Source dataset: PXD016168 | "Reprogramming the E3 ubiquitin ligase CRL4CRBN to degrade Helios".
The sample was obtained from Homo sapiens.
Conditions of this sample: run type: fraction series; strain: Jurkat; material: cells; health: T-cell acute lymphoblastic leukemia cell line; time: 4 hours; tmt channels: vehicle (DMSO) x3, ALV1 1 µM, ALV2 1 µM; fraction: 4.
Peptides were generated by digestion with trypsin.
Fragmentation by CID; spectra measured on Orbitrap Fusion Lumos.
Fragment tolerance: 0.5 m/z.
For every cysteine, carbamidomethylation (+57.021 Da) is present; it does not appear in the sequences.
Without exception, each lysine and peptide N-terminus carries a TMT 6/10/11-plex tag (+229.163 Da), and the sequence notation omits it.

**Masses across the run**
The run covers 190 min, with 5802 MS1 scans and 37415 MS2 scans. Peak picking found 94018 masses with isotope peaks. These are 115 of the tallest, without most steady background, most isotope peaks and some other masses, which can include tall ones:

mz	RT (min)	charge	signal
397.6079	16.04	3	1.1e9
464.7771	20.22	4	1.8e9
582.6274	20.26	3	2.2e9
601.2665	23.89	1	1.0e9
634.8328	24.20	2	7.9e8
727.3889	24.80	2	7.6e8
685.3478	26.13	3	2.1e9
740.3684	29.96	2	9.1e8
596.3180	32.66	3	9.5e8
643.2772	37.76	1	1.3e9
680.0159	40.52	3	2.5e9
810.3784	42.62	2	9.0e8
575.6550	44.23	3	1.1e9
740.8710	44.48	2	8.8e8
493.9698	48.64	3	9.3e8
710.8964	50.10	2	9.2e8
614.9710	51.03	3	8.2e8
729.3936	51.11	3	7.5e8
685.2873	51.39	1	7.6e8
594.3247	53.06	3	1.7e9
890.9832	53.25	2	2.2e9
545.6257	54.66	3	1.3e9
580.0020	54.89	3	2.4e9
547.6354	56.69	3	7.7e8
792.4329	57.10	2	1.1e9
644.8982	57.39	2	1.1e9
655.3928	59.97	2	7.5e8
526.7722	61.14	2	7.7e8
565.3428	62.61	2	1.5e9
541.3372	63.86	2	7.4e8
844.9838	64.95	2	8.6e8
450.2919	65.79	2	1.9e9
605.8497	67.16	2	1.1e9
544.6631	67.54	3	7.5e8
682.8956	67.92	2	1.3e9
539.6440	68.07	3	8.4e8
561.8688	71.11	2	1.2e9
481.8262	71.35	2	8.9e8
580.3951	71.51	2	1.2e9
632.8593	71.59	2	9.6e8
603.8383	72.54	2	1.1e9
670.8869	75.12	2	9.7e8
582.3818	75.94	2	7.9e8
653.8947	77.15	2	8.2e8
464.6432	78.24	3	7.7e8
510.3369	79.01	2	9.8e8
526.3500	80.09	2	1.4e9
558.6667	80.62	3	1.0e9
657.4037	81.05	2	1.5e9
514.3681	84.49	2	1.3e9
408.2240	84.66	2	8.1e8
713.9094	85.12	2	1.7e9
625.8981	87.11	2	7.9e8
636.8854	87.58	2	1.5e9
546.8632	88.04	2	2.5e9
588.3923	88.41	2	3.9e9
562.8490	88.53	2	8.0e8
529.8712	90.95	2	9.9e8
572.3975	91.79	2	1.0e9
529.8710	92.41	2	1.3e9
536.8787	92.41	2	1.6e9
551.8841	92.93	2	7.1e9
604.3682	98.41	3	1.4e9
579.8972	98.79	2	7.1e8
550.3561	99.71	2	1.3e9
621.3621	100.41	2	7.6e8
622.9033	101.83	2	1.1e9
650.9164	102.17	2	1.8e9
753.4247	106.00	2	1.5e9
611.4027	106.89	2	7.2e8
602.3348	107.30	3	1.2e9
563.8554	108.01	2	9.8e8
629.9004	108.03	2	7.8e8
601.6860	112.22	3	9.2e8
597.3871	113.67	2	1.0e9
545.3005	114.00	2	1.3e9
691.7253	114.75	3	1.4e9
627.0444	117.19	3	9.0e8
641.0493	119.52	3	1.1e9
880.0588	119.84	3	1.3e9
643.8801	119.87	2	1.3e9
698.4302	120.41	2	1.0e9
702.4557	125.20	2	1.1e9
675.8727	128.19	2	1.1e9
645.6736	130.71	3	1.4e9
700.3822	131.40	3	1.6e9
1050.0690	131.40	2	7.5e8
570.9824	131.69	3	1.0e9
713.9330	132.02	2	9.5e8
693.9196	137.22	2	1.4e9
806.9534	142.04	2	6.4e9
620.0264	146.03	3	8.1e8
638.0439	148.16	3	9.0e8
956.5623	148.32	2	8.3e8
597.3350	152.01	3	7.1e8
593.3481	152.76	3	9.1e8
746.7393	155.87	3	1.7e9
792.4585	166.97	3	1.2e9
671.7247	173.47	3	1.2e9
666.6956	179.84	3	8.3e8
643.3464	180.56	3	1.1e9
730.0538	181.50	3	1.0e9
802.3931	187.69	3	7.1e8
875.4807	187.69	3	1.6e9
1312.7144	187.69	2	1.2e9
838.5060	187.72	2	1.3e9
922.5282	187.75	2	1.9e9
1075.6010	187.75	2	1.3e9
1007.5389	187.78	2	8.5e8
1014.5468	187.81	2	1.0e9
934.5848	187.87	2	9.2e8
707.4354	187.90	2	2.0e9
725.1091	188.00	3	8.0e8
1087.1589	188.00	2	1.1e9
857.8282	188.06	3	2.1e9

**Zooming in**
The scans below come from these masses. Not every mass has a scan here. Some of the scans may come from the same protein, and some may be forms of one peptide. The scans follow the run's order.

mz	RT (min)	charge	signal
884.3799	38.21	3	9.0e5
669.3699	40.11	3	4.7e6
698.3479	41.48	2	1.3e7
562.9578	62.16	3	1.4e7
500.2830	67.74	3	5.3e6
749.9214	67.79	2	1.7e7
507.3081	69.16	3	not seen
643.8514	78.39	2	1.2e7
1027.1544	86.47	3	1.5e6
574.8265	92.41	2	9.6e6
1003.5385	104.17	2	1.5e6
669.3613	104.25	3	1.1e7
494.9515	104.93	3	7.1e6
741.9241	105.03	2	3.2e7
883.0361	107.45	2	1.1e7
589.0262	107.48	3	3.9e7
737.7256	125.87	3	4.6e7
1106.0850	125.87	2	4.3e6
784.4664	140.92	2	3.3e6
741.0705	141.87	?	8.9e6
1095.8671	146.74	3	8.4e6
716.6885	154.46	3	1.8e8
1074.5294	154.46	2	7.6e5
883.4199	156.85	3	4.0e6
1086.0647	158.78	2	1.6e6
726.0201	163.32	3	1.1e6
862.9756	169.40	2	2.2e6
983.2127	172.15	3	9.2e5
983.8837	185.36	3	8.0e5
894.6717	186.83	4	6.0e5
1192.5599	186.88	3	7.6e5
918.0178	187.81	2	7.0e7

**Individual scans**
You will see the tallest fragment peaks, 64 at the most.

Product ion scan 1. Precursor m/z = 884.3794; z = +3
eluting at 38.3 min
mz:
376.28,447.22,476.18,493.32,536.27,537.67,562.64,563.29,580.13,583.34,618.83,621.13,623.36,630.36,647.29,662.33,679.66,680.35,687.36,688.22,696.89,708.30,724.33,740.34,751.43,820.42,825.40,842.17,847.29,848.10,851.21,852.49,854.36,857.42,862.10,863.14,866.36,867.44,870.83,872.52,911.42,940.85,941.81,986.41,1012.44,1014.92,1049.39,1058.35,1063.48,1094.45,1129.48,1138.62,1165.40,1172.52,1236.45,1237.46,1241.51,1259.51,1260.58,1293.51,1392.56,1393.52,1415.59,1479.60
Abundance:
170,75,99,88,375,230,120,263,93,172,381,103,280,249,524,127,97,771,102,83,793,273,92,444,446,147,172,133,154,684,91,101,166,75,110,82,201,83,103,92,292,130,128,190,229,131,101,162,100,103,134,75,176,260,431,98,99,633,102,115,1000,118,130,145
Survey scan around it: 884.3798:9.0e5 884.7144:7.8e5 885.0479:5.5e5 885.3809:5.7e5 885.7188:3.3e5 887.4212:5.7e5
Fragment matches:
376.28,y1
536.27,y2
623.36,y3
680.35,y4
751.43,y5
911.42,y6
1012.44,y7
1172.52,y8
1259.51,y9
630.36,y9 2+
679.66,y10 2+
1415.59,y11
708.30,y11 2+
476.18,b2
687.36,b4
847.29,b5
1094.45,b7
1165.40,b8
1236.45,b9
618.83,b9 2+
1293.51,b10
647.29,b10 2+
1392.56,b11
696.89,b11 2+
1479.60,b12
740.34,b12 2+
820.42,b13 2+
870.83,b14 2+
986.41,b16 2+
1014.92,b17 2+
1058.35,b18 2+
1138.62,b19 2+
662.33,y4-H2O
447.22,y6-H2O 2+
1241.51,y9-H2O
1049.39,b18-H2O 2+
1129.48,b19-H2O 2+
1237.46,b9 isotope
1260.58,y9 isotope
1393.52,b11 isotope
Proposed sequence: MDPNCSCAAGVSCTCAGSCK (secure, 99%)

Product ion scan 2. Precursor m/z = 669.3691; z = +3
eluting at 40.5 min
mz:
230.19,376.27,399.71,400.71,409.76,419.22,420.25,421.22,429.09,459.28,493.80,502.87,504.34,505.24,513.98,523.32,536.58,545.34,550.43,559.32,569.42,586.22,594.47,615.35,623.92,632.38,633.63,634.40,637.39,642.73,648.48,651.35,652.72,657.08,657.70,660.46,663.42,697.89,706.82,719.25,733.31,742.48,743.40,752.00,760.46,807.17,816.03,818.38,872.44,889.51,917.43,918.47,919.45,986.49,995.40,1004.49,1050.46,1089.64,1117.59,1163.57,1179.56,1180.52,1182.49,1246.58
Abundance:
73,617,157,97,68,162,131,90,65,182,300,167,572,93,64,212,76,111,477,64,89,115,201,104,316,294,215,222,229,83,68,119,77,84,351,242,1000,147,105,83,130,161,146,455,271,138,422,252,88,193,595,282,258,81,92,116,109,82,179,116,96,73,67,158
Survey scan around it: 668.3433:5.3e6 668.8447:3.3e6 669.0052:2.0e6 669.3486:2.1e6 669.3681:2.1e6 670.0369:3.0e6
Fragment matches:
376.27,y1
504.34,y2
632.38,y3
760.46,y4
889.51,y5
1089.64,y7
545.34,y7 2+
719.25,b6
818.38,b7
409.76,b7 2+
917.43,b8
459.28,b8 2+
1004.49,b9
502.87,b9 2+
1117.59,b10
559.32,b10 2+
1246.58,b11
623.92,b11 2+
752.00,b13 2+
816.03,b14 2+
742.48,y4-H2O
872.44,y5-NH3
986.49,b9-H2O
493.80,b9-H2O 2+
550.43,b10-H2O 2+
663.42,parent-H2O 3+
505.24,y2 isotope
918.47,b8 isotope
Proposed sequence: SGSNGSVVSLEQQQK (secure, 99%)

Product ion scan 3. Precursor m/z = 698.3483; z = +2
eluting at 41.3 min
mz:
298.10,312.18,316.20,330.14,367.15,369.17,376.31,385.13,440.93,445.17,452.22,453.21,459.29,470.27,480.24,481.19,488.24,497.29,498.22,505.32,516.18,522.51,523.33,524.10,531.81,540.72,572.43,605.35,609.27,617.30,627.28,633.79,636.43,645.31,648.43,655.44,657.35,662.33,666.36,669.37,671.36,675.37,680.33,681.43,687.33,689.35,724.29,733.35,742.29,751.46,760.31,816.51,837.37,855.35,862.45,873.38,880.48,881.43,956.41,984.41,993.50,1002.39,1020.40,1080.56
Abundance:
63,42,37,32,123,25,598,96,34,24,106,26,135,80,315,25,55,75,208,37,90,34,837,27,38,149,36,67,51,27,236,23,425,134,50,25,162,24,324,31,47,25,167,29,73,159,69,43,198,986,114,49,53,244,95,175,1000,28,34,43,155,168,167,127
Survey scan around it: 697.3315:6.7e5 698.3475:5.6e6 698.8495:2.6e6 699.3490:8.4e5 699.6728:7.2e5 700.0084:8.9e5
Fragment matches: no assignments
Proposed sequence: no confident match

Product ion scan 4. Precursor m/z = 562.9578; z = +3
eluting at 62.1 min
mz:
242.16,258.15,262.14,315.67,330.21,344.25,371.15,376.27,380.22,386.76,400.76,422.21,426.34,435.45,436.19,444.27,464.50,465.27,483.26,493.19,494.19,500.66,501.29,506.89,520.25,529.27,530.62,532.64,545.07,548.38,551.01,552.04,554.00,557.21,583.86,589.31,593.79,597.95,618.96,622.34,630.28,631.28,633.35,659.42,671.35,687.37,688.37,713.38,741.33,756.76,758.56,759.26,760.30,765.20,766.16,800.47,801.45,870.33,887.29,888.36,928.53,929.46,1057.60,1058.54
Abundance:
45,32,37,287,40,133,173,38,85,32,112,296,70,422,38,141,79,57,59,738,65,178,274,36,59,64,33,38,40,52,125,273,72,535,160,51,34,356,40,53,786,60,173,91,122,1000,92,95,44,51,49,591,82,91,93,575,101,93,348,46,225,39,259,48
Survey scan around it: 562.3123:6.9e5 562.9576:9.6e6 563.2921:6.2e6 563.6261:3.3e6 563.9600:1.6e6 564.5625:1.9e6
Fragment matches:
262.14,y2
422.21,y3
493.19,y4
630.28,y5
315.67,y5 2+
759.26,y6
380.22,y6 2+
887.29,y7
500.66,y8 2+
593.79,y9 2+
622.34,y10 2+
501.29,b3
687.37,b4
344.25,b4 2+
800.47,b5
400.76,b5 2+
928.53,b6
1057.60,b7
529.27,b7 2+
597.95,b8 2+
633.35,b9 2+
713.38,b10 2+
756.76,b11 2+
741.33,y6-H2O
371.15,y6-H2O 2+
870.33,y7-NH3
426.34,b2-H2O
483.26,b3-H2O
520.25,b7-H2O 2+
659.42,a4
444.27,b2 or y7 2+
557.21,parent-H2O 3+
494.19,y4 isotope
631.28,y5 isotope
688.37,b4 isotope
760.30,y6 isotope
801.45,b5 isotope
888.36,y7 isotope
929.46,b6 isotope
1058.54,b7 isotope
Proposed sequence: TLGWLQEHACSR (secure, 99%)

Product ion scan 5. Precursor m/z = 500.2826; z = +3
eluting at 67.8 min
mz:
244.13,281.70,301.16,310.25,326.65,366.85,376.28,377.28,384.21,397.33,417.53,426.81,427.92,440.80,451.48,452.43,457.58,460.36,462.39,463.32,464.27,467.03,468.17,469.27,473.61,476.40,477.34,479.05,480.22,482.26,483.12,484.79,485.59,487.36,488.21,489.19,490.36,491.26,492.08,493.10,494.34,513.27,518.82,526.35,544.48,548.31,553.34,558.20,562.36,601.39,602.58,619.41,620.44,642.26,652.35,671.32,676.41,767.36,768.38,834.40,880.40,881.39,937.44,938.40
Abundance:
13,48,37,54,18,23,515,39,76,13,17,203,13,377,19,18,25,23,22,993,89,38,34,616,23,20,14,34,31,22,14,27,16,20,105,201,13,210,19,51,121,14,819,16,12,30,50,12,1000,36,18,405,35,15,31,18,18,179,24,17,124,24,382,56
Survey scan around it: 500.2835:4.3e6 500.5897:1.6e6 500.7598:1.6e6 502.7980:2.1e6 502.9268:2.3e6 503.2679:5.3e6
Fragment matches:
376.28,y1
463.32,y2
562.36,y3
281.70,y3 2+
619.41,y4
310.25,y4 2+
366.85,y5 2+
488.21,y7 2+
652.35,b3
767.36,b4
384.21,b4 2+
880.40,b5
440.80,b5 2+
937.44,b6
469.27,b6 2+
518.82,b7 2+
601.39,y4-H2O
301.16,y4-H2O 2+
460.36,b6-H2O 2+
494.34,parent-H2O 3+
464.27,y2 isotope
602.58,y4-H2O isotope
620.44,y4 isotope
768.38,b4 isotope
881.39,b5 isotope
938.40,b6 isotope
Proposed sequence: M(ox)FQDIGVSK (secure, 99%)

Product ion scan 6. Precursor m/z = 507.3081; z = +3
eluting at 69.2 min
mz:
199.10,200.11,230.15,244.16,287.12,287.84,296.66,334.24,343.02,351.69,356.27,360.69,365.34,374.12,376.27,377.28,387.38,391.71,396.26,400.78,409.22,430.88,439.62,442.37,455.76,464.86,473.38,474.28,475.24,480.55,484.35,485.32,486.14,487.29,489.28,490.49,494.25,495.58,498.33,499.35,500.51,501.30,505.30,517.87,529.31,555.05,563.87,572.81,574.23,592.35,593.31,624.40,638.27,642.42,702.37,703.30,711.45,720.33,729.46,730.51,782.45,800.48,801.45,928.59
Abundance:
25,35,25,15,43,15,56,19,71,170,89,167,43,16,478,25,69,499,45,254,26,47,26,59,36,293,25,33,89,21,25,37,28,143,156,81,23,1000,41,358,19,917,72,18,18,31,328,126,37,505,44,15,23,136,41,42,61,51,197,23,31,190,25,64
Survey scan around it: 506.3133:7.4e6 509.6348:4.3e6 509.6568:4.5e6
Fragment matches:
376.27,y1
505.30,y2
592.35,y3
296.66,y3 2+
720.33,y4
360.69,y4 2+
396.26,y5 2+
442.37,b2
529.31,b3
642.42,b4
729.46,b5
365.34,b5 2+
800.48,b6
400.78,b6 2+
928.59,b7
464.86,b7 2+
572.81,b9 2+
702.37,y4-H2O
711.45,b5-H2O
356.27,b5-H2O 2+
782.45,b6-H2O
391.71,b6-H2O 2+
499.35,b8-H2O 2+
563.87,b9-H2O 2+
487.29,y2-H2O or y7-H2O 2+
377.28,y1 isotope
593.31,y3 isotope
730.51,b5 isotope
801.45,b6 isotope
Proposed sequence: LVSLSAQSEK (secure, 99%)

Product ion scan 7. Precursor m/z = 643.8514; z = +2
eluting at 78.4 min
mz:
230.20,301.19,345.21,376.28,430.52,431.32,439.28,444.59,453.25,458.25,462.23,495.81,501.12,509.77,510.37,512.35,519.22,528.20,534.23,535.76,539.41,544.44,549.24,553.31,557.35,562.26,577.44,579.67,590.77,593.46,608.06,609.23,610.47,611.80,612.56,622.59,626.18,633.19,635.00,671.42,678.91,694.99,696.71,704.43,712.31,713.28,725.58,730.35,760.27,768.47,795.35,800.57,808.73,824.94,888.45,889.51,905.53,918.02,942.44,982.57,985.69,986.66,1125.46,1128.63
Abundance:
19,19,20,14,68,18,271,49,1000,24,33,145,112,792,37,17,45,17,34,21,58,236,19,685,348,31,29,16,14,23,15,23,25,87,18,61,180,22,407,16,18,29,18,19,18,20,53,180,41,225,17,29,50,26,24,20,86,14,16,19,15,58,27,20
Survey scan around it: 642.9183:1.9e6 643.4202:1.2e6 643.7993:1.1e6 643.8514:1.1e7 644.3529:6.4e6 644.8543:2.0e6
Fragment matches:
519.22,y4
633.19,y5
730.35,y6
458.25,b2
557.35,b3
768.47,b5
905.53,b6
453.25,b6 2+
509.77,b7 2+
553.31,b8 2+
713.28,y6-NH3
539.41,b3-H2O
888.45,b6-NH3
544.44,b8-H2O 2+
635.00,parent-H2O 2+
Proposed sequence: DLVPNHLSY (secure, 99%)

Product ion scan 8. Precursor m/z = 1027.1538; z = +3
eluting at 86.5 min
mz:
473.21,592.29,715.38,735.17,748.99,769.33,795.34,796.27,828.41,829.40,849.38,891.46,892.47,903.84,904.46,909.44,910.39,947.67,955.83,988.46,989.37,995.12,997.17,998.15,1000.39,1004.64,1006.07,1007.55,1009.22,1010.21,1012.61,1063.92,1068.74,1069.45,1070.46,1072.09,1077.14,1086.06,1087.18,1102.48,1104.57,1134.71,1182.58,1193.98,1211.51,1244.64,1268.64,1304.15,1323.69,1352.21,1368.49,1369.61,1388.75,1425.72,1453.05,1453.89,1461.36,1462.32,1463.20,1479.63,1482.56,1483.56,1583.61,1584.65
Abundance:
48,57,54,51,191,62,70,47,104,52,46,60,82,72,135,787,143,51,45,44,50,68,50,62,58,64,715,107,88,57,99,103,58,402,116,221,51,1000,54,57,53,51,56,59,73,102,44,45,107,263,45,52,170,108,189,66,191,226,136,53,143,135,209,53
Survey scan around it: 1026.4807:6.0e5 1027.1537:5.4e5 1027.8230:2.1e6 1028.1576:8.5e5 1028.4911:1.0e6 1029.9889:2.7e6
Fragment matches:
715.38,y6
909.44,y8
1583.61,y14
1006.07,y18 2+
1063.92,y19 2+
1193.98,y21 2+
1244.64,y22 2+
1352.21,y24 2+
592.29,b3
1069.45,b7
1182.58,b8
748.99,b11 2+
1086.06,b17 2+
1134.71,b18 2+
1211.51,b20 2+
1388.75,b23 2+
1453.05,b24 2+
795.34,y7-NH3
891.46,y8-H2O
892.47,y8-NH3
1479.63,b11-NH3
1012.61,b16-H2O 2+
1323.69,y12 or b10-NH3
796.27,y7-NH3 isotope
910.39,y8 isotope
1070.46,b7 isotope
1584.65,y14 isotope
Proposed sequence: FSQTCTDLTGRPYPGMEPPGPQEER (secure, 99%)

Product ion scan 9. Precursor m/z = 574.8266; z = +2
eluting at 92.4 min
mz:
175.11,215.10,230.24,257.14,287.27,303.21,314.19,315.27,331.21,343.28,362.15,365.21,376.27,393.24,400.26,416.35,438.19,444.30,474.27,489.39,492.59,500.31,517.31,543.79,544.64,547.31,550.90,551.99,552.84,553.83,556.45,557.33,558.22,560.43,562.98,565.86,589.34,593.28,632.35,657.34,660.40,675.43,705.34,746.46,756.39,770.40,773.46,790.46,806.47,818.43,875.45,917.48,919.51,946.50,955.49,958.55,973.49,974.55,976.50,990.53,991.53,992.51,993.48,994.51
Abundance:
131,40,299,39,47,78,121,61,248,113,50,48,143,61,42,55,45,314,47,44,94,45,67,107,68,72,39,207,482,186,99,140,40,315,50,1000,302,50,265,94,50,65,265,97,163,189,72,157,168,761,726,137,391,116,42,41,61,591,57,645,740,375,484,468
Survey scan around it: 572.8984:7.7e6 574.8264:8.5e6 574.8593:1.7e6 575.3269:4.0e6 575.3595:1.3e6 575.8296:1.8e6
Fragment matches:
175.11,y1
517.31,y4
705.34,y6
818.43,y7
444.30,b2
632.35,b4
875.45,b6
974.55,b7
257.14,y2-NH3
314.19,y3-NH3
500.31,y4-NH3
303.21,a1
416.35,a2
547.31,a3
790.46,a5
946.50,a7
331.21,y3 or b1
557.33,b3-H2O or y5-NH3
565.86,parent-H2O 2+
Proposed sequence: TLMGWGVR (secure, 99%)

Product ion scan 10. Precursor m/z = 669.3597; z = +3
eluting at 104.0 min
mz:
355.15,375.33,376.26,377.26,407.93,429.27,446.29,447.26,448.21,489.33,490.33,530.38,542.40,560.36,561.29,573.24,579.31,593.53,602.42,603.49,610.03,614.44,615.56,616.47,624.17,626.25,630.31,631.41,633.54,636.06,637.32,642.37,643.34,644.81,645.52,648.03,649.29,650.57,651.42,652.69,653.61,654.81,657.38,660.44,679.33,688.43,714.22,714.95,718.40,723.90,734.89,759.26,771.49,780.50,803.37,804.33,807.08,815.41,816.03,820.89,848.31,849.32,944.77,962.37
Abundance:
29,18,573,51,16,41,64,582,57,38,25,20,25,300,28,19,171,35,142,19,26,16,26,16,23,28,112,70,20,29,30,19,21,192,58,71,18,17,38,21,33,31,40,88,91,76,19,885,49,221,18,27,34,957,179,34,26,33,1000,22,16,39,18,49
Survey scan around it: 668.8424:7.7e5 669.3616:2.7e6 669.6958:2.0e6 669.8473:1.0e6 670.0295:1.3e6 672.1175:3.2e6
Fragment matches:
376.26,y1
447.26,y2
560.36,y3
718.40,y5
602.42,y9 2+
446.29,b2
803.37,b5
579.31,b8 2+
644.81,b9 2+
780.50,b12 2+
816.03,b13 2+
542.40,y3-H2O
679.33,b10-H2O 2+
714.95,b11-H2O 2+
377.26,y1 isotope
448.21,y2 isotope
561.29,y3 isotope
804.33,b5 isotope
Proposed sequence: SEPPYPQEMSALAK (secure, 99%)

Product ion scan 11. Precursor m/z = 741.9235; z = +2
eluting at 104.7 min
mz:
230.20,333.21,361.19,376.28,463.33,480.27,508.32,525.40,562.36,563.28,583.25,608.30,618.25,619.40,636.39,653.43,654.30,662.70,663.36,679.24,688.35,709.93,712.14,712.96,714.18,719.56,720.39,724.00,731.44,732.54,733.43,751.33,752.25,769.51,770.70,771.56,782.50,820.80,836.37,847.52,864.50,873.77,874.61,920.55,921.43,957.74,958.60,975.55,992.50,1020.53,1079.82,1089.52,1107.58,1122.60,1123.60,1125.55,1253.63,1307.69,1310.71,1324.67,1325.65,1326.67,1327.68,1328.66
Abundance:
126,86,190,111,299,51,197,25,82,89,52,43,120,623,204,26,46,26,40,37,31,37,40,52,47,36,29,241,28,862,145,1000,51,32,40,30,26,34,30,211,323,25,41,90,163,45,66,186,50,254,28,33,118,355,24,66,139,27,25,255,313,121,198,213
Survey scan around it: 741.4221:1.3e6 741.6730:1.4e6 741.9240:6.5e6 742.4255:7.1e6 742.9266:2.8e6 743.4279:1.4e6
Relative to scan 5, this peptide measures about 15.99 Da lighter. The peaks in common include that scan's y1, y2, y3 and y4. Shifted by that mass: that scan's b3 to 636.39, b4 to 751.33, b5 to 864.50, b6 to 921.43.
Fragment matches:
376.28,y1
463.33,y2
562.36,y3
619.40,y4
732.54,y5
847.52,y6
975.55,y7
1122.60,y8
361.19,b1
508.32,b2
636.39,b3
751.33,b4
864.50,b5
921.43,b6
1020.53,b7
1107.58,b8
958.60,y7-NH3
618.25,b3-H2O
1089.52,b8-H2O
333.21,a1
480.27,a2
608.30,a3
733.43,y5 isotope
752.25,b4 isotope
1123.60,y8 isotope
Proposed sequence: MFQDIGVSK (secure, 99%)

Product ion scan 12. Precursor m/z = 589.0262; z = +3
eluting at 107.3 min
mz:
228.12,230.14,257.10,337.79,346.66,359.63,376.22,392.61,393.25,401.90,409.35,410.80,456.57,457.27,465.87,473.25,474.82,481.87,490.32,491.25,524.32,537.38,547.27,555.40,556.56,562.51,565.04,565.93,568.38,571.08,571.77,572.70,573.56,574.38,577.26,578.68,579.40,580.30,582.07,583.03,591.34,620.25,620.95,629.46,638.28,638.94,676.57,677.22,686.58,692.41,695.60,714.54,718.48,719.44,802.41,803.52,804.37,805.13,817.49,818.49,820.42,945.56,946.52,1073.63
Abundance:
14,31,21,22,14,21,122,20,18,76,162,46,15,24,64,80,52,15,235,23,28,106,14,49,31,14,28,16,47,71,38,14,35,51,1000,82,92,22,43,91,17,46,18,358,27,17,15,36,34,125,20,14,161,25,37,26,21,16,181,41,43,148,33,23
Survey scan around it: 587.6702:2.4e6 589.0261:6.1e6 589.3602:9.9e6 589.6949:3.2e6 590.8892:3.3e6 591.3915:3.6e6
Fragment matches:
376.22,y1
490.32,y2
591.34,y3
692.41,y4
820.42,y5
410.80,y5 2+
474.82,y6 2+
524.32,y7 2+
555.40,b3
718.48,b4
817.49,b5
409.35,b5 2+
945.56,b6
1073.63,b7
574.38,y3-NH3
802.41,y5-H2O
629.46,b9-H2O 2+
473.25,b6 2+ or y2-NH3
537.38,b3-H2O or b7 2+
583.03,parent-H2O 3+
491.25,y2 isotope
719.44,b4 isotope
818.49,b5 isotope
946.52,b6 isotope
Proposed sequence: IVIYVQQTTNK (secure, 99%)

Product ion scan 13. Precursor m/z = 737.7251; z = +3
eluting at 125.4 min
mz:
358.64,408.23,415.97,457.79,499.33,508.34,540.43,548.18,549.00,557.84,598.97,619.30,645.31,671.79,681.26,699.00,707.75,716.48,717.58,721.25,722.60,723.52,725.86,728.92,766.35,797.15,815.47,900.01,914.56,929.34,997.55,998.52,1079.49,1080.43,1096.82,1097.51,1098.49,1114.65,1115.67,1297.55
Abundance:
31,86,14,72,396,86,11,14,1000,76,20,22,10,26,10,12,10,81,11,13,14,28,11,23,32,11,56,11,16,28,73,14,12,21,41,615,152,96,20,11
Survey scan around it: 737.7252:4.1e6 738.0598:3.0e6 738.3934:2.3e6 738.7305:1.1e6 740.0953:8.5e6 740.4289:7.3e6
Fragment matches:
619.30,y5
766.35,y6
929.34,y7
1097.51,y9
716.48,b5
815.47,b6
408.23,b6 2+
914.56,b7
457.79,b7 2+
508.34,b8 2+
1114.65,b9
557.84,b9 2+
723.52,b12 2+
1080.43,y9-NH3
997.55,b8-H2O
549.00,b9-H2O 2+ or y9 2+
717.58,b5 isotope
998.52,b8-H2O isotope
1098.49,y9 isotope
1115.67,b9 isotope
Proposed sequence: TVTNAVVTVPAYFNDSQR (secure, 99%)

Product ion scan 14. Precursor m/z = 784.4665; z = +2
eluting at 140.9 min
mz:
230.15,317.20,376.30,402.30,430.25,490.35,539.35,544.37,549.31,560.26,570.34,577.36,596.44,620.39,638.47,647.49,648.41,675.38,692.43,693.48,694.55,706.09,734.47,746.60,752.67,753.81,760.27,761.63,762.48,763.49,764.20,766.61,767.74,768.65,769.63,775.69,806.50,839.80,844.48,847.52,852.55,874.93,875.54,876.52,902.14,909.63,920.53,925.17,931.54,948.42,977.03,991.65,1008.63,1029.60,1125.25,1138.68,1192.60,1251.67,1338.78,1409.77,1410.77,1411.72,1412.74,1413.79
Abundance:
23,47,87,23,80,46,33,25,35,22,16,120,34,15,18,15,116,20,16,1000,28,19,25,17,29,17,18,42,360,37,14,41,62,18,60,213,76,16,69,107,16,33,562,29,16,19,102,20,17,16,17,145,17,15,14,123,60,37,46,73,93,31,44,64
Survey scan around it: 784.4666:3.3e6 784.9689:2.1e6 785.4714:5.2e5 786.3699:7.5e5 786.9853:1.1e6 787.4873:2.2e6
Fragment matches:
376.30,y1
539.35,y2
596.44,y3
693.48,y4
806.50,y5
920.53,y6
991.65,y7
1138.68,y8
1251.67,y9
317.20,b1
430.25,b2
577.36,b3
648.41,b4
762.48,b5
875.54,b6
1029.60,b8
1192.60,b9
402.30,a2
549.31,a3
734.47,a5
847.52,a6
775.69,parent-H2O 2+
694.55,y4 isotope
763.49,b5 isotope
876.52,b6 isotope
Proposed sequence: SLFANIPGYK (secure, 99%)

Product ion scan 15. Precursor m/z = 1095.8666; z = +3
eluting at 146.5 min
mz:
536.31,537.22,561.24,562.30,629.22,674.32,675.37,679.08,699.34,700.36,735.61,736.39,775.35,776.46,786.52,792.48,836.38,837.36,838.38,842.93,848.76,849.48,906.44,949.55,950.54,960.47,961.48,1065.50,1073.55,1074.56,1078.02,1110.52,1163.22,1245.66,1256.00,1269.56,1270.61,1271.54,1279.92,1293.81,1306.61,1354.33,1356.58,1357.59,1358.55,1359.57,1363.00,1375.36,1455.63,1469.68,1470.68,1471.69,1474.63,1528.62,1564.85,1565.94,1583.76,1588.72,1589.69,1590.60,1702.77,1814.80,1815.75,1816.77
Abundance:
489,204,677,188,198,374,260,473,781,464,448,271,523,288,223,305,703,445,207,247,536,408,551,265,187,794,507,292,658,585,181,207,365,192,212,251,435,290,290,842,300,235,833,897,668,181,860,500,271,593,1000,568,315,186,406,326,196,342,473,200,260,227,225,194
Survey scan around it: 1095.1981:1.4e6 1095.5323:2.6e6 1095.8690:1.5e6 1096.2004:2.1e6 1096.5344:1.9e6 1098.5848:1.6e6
Fragment matches: no assignments
Proposed sequence: no confident match

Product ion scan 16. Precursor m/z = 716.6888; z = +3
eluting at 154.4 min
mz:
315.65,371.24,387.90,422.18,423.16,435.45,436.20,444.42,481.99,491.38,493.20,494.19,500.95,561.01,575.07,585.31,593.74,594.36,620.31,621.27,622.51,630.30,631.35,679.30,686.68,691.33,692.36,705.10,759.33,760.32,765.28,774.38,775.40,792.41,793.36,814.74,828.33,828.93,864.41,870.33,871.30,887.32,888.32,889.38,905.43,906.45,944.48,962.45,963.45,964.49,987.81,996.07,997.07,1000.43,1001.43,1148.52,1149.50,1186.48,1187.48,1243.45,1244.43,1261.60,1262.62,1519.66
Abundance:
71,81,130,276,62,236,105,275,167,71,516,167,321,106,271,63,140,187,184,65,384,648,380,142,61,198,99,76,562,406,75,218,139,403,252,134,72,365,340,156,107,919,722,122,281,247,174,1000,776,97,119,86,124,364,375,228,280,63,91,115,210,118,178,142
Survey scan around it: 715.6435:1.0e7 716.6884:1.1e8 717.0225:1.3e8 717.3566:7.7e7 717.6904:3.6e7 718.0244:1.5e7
Relative to scan 4, the neutral mass is about 461.19 Da heavier. Shared peaks include that scan's y4, y5, y5 2+, y6, y7, y8 2+, y9 2+ and y10 2+. Shifted by that mass, divided by the ion's charge: that scan's b3 to 962.45 (b7 here), b4 to 1148.52 (b8 here), b4 2+ to 575.07 (b8 2+ here), b5 to 1261.60 (b9 here), b8 2+ to 828.33 (b12 2+ here).
Fragment matches:
422.18,y3
493.20,y4
630.30,y5
315.65,y5 2+
759.33,y6
887.32,y7
1000.43,y8
500.95,y8 2+
1186.48,y9
593.74,y9 2+
1243.45,y10
622.51,y10 2+
679.30,y11 2+
765.28,y13 2+
491.38,b2
620.31,b3
691.33,b4
792.41,b5
905.43,b6
962.45,b7
1148.52,b8
575.07,b8 2+
1261.60,b9
828.33,b12 2+
864.41,b13 2+
987.81,b15 2+
870.33,y7-NH3
774.38,b5-H2O
423.16,y3 isotope
494.19,y4 isotope
621.27,b3 isotope
692.36,b4 isotope
793.36,b5 isotope
871.30,y7-NH3 isotope
963.45,b7 isotope
Proposed sequence: NFEATLGWLQEHACSR (secure, 99%)

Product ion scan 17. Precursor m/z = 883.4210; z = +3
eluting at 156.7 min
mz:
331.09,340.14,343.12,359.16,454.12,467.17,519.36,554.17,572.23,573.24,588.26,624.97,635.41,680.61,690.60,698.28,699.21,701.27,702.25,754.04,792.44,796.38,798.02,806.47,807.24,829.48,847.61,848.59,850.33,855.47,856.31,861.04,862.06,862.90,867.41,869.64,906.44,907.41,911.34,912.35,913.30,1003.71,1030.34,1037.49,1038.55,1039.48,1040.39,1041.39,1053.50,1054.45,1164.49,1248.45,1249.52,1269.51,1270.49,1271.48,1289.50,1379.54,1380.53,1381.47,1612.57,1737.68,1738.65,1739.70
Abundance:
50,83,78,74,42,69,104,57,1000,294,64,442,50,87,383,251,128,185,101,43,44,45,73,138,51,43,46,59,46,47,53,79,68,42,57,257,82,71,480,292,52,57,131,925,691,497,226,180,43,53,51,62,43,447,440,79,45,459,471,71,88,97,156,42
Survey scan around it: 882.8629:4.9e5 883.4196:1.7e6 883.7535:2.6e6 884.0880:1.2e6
Fragment matches:
572.23,y7
911.34,y12
1269.51,y16
343.12,b1
792.44,b5
906.44,b7
1037.49,b8
519.36,b8 2+
1248.45,b11
624.97,b11 2+
1379.54,b12
1737.68,b16
869.64,b16 2+
1003.71,b20 2+
554.17,y7-H2O
1030.34,b21-H2O 2+ or b21-NH3 2+
573.24,y7 isotope
912.35,y12 isotope
1038.55,b8 isotope
1249.52,b11 isotope
1270.49,y16 isotope
1380.53,b12 isotope
Proposed sequence: LYQSAGGMPGGMPGGFPGGGAPPSGGAS (probable, 90%)

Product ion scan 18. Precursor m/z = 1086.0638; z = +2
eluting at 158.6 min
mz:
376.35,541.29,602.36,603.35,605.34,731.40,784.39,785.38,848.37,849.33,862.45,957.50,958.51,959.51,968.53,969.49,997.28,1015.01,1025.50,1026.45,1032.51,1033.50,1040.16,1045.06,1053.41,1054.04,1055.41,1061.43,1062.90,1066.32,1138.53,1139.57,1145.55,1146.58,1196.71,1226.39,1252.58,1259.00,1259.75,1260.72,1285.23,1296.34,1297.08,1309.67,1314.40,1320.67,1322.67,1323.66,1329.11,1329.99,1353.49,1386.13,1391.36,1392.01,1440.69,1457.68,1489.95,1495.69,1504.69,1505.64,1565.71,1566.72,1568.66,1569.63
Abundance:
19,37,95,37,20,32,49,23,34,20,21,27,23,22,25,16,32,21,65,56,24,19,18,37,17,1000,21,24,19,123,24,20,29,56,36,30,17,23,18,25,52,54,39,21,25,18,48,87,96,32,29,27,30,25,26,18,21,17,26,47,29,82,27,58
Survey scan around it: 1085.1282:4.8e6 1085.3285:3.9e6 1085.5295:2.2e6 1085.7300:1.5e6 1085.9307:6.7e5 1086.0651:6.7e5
Fragment matches:
376.35,y1
602.36,y3
731.40,y4
862.45,y5
1025.50,y6
1138.53,y7
1322.67,y9
1565.71,y12
605.34,b3
848.37,b6
1032.51,b8
1145.55,b9
1568.66,b12
603.35,y3 isotope
849.33,b6 isotope
1033.50,b8 isotope
1139.57,y7 isotope
Proposed sequence: M(ox)IDAGDALIYMEPEK isolated at M+1 (probable, 90%)

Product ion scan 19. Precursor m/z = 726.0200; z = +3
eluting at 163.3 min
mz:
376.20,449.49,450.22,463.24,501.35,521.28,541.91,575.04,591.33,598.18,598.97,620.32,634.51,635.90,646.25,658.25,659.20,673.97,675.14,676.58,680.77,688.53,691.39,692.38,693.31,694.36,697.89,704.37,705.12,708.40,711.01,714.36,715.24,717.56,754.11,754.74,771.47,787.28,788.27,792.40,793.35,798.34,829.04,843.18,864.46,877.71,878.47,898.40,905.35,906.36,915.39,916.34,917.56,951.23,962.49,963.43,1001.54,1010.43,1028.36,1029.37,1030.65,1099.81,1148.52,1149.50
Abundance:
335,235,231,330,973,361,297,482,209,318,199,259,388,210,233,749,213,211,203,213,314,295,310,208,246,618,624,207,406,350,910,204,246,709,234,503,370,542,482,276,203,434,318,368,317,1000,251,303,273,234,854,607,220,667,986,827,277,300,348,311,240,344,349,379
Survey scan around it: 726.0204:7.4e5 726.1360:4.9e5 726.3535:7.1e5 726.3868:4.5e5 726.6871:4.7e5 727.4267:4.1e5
Compared with scan 16, the neutral mass is about 27.99 Da heavier. Recurring here: that scan's b3, b4, b5, b6, b7, b8 and b8 2+. Shifted by that mass, divided by the ion's charge: scan 16's b15 2+ to 1001.54, y3 to 450.22, y4 to 521.28, y5 to 658.25, y6 to 787.28.
Fragment matches:
450.22,y3
521.28,y4
658.25,y5
787.28,y6
915.39,y7
1028.36,y8
693.31,y11 2+
620.32,b3
691.39,b4
792.40,b5
905.35,b6
962.49,b7
1148.52,b8
575.04,b8 2+
1001.54,b15 2+
1010.43,y8-H2O
463.24,a2
659.20,y5 isotope
916.34,y7 isotope
Proposed sequence: NFEATLGWLQEHACS(fo)R (probable, 90%)

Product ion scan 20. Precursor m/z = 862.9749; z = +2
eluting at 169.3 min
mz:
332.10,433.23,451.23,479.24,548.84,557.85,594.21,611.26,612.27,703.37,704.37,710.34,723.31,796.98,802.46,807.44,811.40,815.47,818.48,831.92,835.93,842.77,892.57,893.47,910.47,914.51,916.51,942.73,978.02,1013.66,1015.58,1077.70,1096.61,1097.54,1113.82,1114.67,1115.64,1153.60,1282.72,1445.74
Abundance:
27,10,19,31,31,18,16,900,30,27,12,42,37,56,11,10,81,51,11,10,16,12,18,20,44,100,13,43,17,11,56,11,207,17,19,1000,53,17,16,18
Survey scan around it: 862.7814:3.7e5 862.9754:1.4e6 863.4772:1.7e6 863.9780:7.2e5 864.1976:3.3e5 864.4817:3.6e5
Against scan 13, this peptide measures about 486.22 Da lighter. Shared peaks include scan 13's b6, b7 and b9. Shifted by that mass: scan 13's y9 to 611.26 (y5 here).
Fragment matches:
611.26,y5
710.34,y6
811.40,y7
910.47,y8
815.47,b6
914.51,b7
1015.58,b8
1114.67,b9
1282.72,b11
893.47,y8-NH3
1096.61,b9-H2O
612.27,y5 isotope
1115.64,b9 isotope
Proposed sequence: TVTNAVVTVPAYFN (probable, 90%)

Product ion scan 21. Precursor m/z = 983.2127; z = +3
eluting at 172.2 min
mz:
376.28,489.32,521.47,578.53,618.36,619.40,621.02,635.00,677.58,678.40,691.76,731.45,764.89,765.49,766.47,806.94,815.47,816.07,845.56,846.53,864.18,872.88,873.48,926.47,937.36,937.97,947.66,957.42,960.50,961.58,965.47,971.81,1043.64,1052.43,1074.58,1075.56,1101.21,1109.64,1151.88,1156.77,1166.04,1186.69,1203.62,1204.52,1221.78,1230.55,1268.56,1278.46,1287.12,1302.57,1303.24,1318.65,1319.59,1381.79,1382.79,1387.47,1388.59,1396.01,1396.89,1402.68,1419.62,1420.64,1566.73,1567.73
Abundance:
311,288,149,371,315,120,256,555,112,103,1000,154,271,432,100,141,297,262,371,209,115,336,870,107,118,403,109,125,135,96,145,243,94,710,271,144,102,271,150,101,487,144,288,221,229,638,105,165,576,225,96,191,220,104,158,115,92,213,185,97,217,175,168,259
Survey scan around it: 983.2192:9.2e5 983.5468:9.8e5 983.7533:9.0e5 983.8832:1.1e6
Fragment matches:
376.28,y1
489.32,y2
618.36,y3
731.45,y4
845.56,y5
960.50,y6
1074.58,y7
1203.62,y8
1318.65,y9
1419.62,y10
1566.73,y11
1302.57,y18 2+
521.47,b5 2+
578.53,b6 2+
635.00,b7 2+
1381.79,b8
691.76,b8 2+
764.89,b9 2+
873.48,b11 2+
937.97,b12 2+
1052.43,b14 2+
1166.04,b16 2+
1230.55,b17 2+
1287.12,b18 2+
1402.68,y10-NH3
864.18,b11-H2O 2+
1156.77,b16-H2O 2+
815.47,b3 or b10 2+
619.40,y3 isotope
846.53,y5 isotope
961.58,y6 isotope
1075.56,y7 isotope
1204.52,y8 isotope
1420.64,y10 isotope
Proposed sequence: DLKPENLLFTDENDNLEIK (secure, 99%)

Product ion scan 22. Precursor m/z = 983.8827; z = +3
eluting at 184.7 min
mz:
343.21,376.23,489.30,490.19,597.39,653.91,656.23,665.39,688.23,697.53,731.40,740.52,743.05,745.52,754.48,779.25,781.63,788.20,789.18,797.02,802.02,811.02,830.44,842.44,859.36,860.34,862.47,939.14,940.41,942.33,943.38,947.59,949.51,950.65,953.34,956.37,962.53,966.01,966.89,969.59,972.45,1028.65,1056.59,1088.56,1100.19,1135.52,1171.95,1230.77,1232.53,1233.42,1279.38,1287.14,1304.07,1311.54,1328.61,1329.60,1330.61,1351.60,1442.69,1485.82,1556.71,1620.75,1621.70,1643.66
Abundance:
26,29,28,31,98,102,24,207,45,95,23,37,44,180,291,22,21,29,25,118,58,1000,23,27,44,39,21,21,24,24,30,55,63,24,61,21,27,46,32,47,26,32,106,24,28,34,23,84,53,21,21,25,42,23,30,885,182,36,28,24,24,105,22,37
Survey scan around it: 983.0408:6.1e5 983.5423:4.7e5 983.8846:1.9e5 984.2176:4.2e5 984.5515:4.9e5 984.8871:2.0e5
Fragment matches:
376.23,y1
489.30,y2
862.47,y5
949.51,y6
1135.52,y8
1232.53,y9
1329.60,y10
665.39,y10 2+
1442.69,y11
1556.71,y12
1643.66,y13
947.59,y15 2+
1230.77,y21 2+
1304.07,y22 2+
343.21,b1
490.19,b2
842.44,b6
943.38,b7
1056.59,b8
597.39,b9 2+
653.91,b10 2+
697.53,b11 2+
754.48,b12 2+
1620.75,b13
811.02,b13 2+
859.36,b14 2+
1311.54,y10-H2O
745.52,b12-H2O 2+
950.65,y6 isotope
1233.42,y9 isotope
1330.61,y10 isotope
1621.70,b13 isotope
Proposed sequence: IFPPSATLHLSNIPPSVSEEDLK (secure, 99%)

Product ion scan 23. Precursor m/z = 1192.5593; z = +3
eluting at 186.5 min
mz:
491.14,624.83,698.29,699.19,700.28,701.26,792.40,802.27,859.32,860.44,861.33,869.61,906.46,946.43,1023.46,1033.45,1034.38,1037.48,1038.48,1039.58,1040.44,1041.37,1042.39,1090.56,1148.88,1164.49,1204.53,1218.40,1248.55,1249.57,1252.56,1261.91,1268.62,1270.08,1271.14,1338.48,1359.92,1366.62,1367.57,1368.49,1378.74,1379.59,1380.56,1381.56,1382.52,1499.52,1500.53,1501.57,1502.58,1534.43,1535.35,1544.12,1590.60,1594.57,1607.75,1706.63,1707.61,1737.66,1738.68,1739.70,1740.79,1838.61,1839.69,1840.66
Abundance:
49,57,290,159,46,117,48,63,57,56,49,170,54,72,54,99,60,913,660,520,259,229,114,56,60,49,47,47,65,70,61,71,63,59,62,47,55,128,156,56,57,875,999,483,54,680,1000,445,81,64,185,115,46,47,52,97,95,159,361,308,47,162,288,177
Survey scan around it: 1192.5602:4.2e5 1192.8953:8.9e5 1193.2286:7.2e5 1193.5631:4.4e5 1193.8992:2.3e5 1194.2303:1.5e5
Compared with scan 17, the neutral mass is about 927.41 Da heavier. The peaks in common include scan 17's b5, b7, b8, b11, b12, b16 and b16 2+. Moved by the same mass: scan 17's y7 to 1499.52 (y16 here), y12 to 1838.61 (y21 here).
Fragment matches:
491.14,y4
802.27,y7
859.32,y8
1033.45,y10
1218.40,y13
1499.52,y16
1838.61,y21
792.40,b5
906.46,b7
1037.48,b8
1248.55,b11
1379.59,b12
1590.60,b15
1737.66,b16
869.61,b16 2+
1607.75,b34 2+
1378.74,b30-H2O 2+
1034.38,y10 isotope
1038.48,b8 isotope
Proposed sequence: LYQSAGGMPGGMPGGFPGGGAPPSGGASSGPTIEEVD (probable, 90%)

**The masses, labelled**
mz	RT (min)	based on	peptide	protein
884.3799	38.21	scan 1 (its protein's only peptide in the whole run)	MDPNCSCAAGVSCTCAGSCK	MT1F (rests on one peptide)
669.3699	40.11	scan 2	SGSNGSVVSLEQQQK	KIF7
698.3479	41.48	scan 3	unknown	-
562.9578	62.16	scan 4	TLGWLQEHACSR	LARS1
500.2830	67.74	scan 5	M(ox)FQDIGVSK	CUL1
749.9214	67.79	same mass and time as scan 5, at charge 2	M(ox)FQDIGVSK	CUL1
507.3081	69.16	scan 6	LVSLSAQSEK	KIF7
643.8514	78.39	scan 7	DLVPNHLSY	LARS1
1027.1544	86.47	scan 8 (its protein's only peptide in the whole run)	FSQTCTDLTGRPYPGMEPPGPQEER	RTEL1 (rests on one peptide)
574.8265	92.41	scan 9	TLMGWGVR	ATG7
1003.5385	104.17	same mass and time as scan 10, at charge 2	SEPPYPQEMSALAK	RPS6KA5
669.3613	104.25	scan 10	SEPPYPQEMSALAK	RPS6KA5
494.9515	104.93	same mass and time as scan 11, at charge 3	MFQDIGVSK	CUL1
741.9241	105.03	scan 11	MFQDIGVSK	CUL1
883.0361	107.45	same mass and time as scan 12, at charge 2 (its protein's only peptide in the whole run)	IVIYVQQTTNK	RABGAP1 (rests on one peptide)
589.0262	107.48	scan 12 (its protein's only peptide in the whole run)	IVIYVQQTTNK	RABGAP1 (rests on one peptide)
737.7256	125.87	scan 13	TVTNAVVTVPAYFNDSQR	HSPA8
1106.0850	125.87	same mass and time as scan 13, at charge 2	TVTNAVVTVPAYFNDSQR	HSPA8
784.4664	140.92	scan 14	SLFANIPGYK	ATG7
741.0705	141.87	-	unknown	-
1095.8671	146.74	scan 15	unknown	-
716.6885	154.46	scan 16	NFEATLGWLQEHACSR	LARS1
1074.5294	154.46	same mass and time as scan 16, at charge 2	NFEATLGWLQEHACSR	LARS1
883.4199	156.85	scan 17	LYQSAGGMPGGMPGGFPGGGAPPSGGAS	HSPA8
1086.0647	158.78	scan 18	M(ox)IDAGDALIYMEPEK isolated at M+1	LARS1
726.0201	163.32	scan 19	NFEATLGWLQEHACS(fo)R	LARS1
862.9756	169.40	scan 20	TVTNAVVTVPAYFN	HSPA8
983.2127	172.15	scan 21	DLKPENLLFTDENDNLEIK	RPS6KA5
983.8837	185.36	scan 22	IFPPSATLHLSNIPPSVSEEDLK	PTBP1
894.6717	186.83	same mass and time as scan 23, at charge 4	LYQSAGGMPGGMPGGFPGGGAPPSGGASSGPTIEEVD	HSPA8
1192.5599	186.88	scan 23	LYQSAGGMPGGMPGGFPGGGAPPSGGASSGPTIEEVD	HSPA8
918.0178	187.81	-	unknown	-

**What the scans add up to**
- Scans 2 and 6: 2 peptides of Kinesin-like protein KIF7 (KIF7, Q2M1P5). These scans cover residues 810-819 and 893-907 of its 1343 residues.
- Scans 4, 7, 16, 18 and 19: 4 peptides of Leucine--tRNA ligase, cytoplasmic (LARS1, Q9P2J5). These scans cover residues 498-512, 560-575 and 676-684 of its 1176 residues.
- Scans 9 and 14: 2 peptides of Ubiquitin-like modifier-activating enzyme ATG7 (ATG7, O95352). These scans cover residues 373-380 and 538-547 of its 703 residues.
- Scans 10 and 21: 2 peptides of Ribosomal protein S6 kinase alpha-5 (RPS6KA5, O75582). These scans cover residues 274-287 and 544-562 of its 802 residues.
- Scans 13, 17, 20 and 23: 4 peptides of Heat shock cognate 71 kDa protein (HSPA8, P11142). These scans cover residues 138-155 and 610-646 of its 646 residues.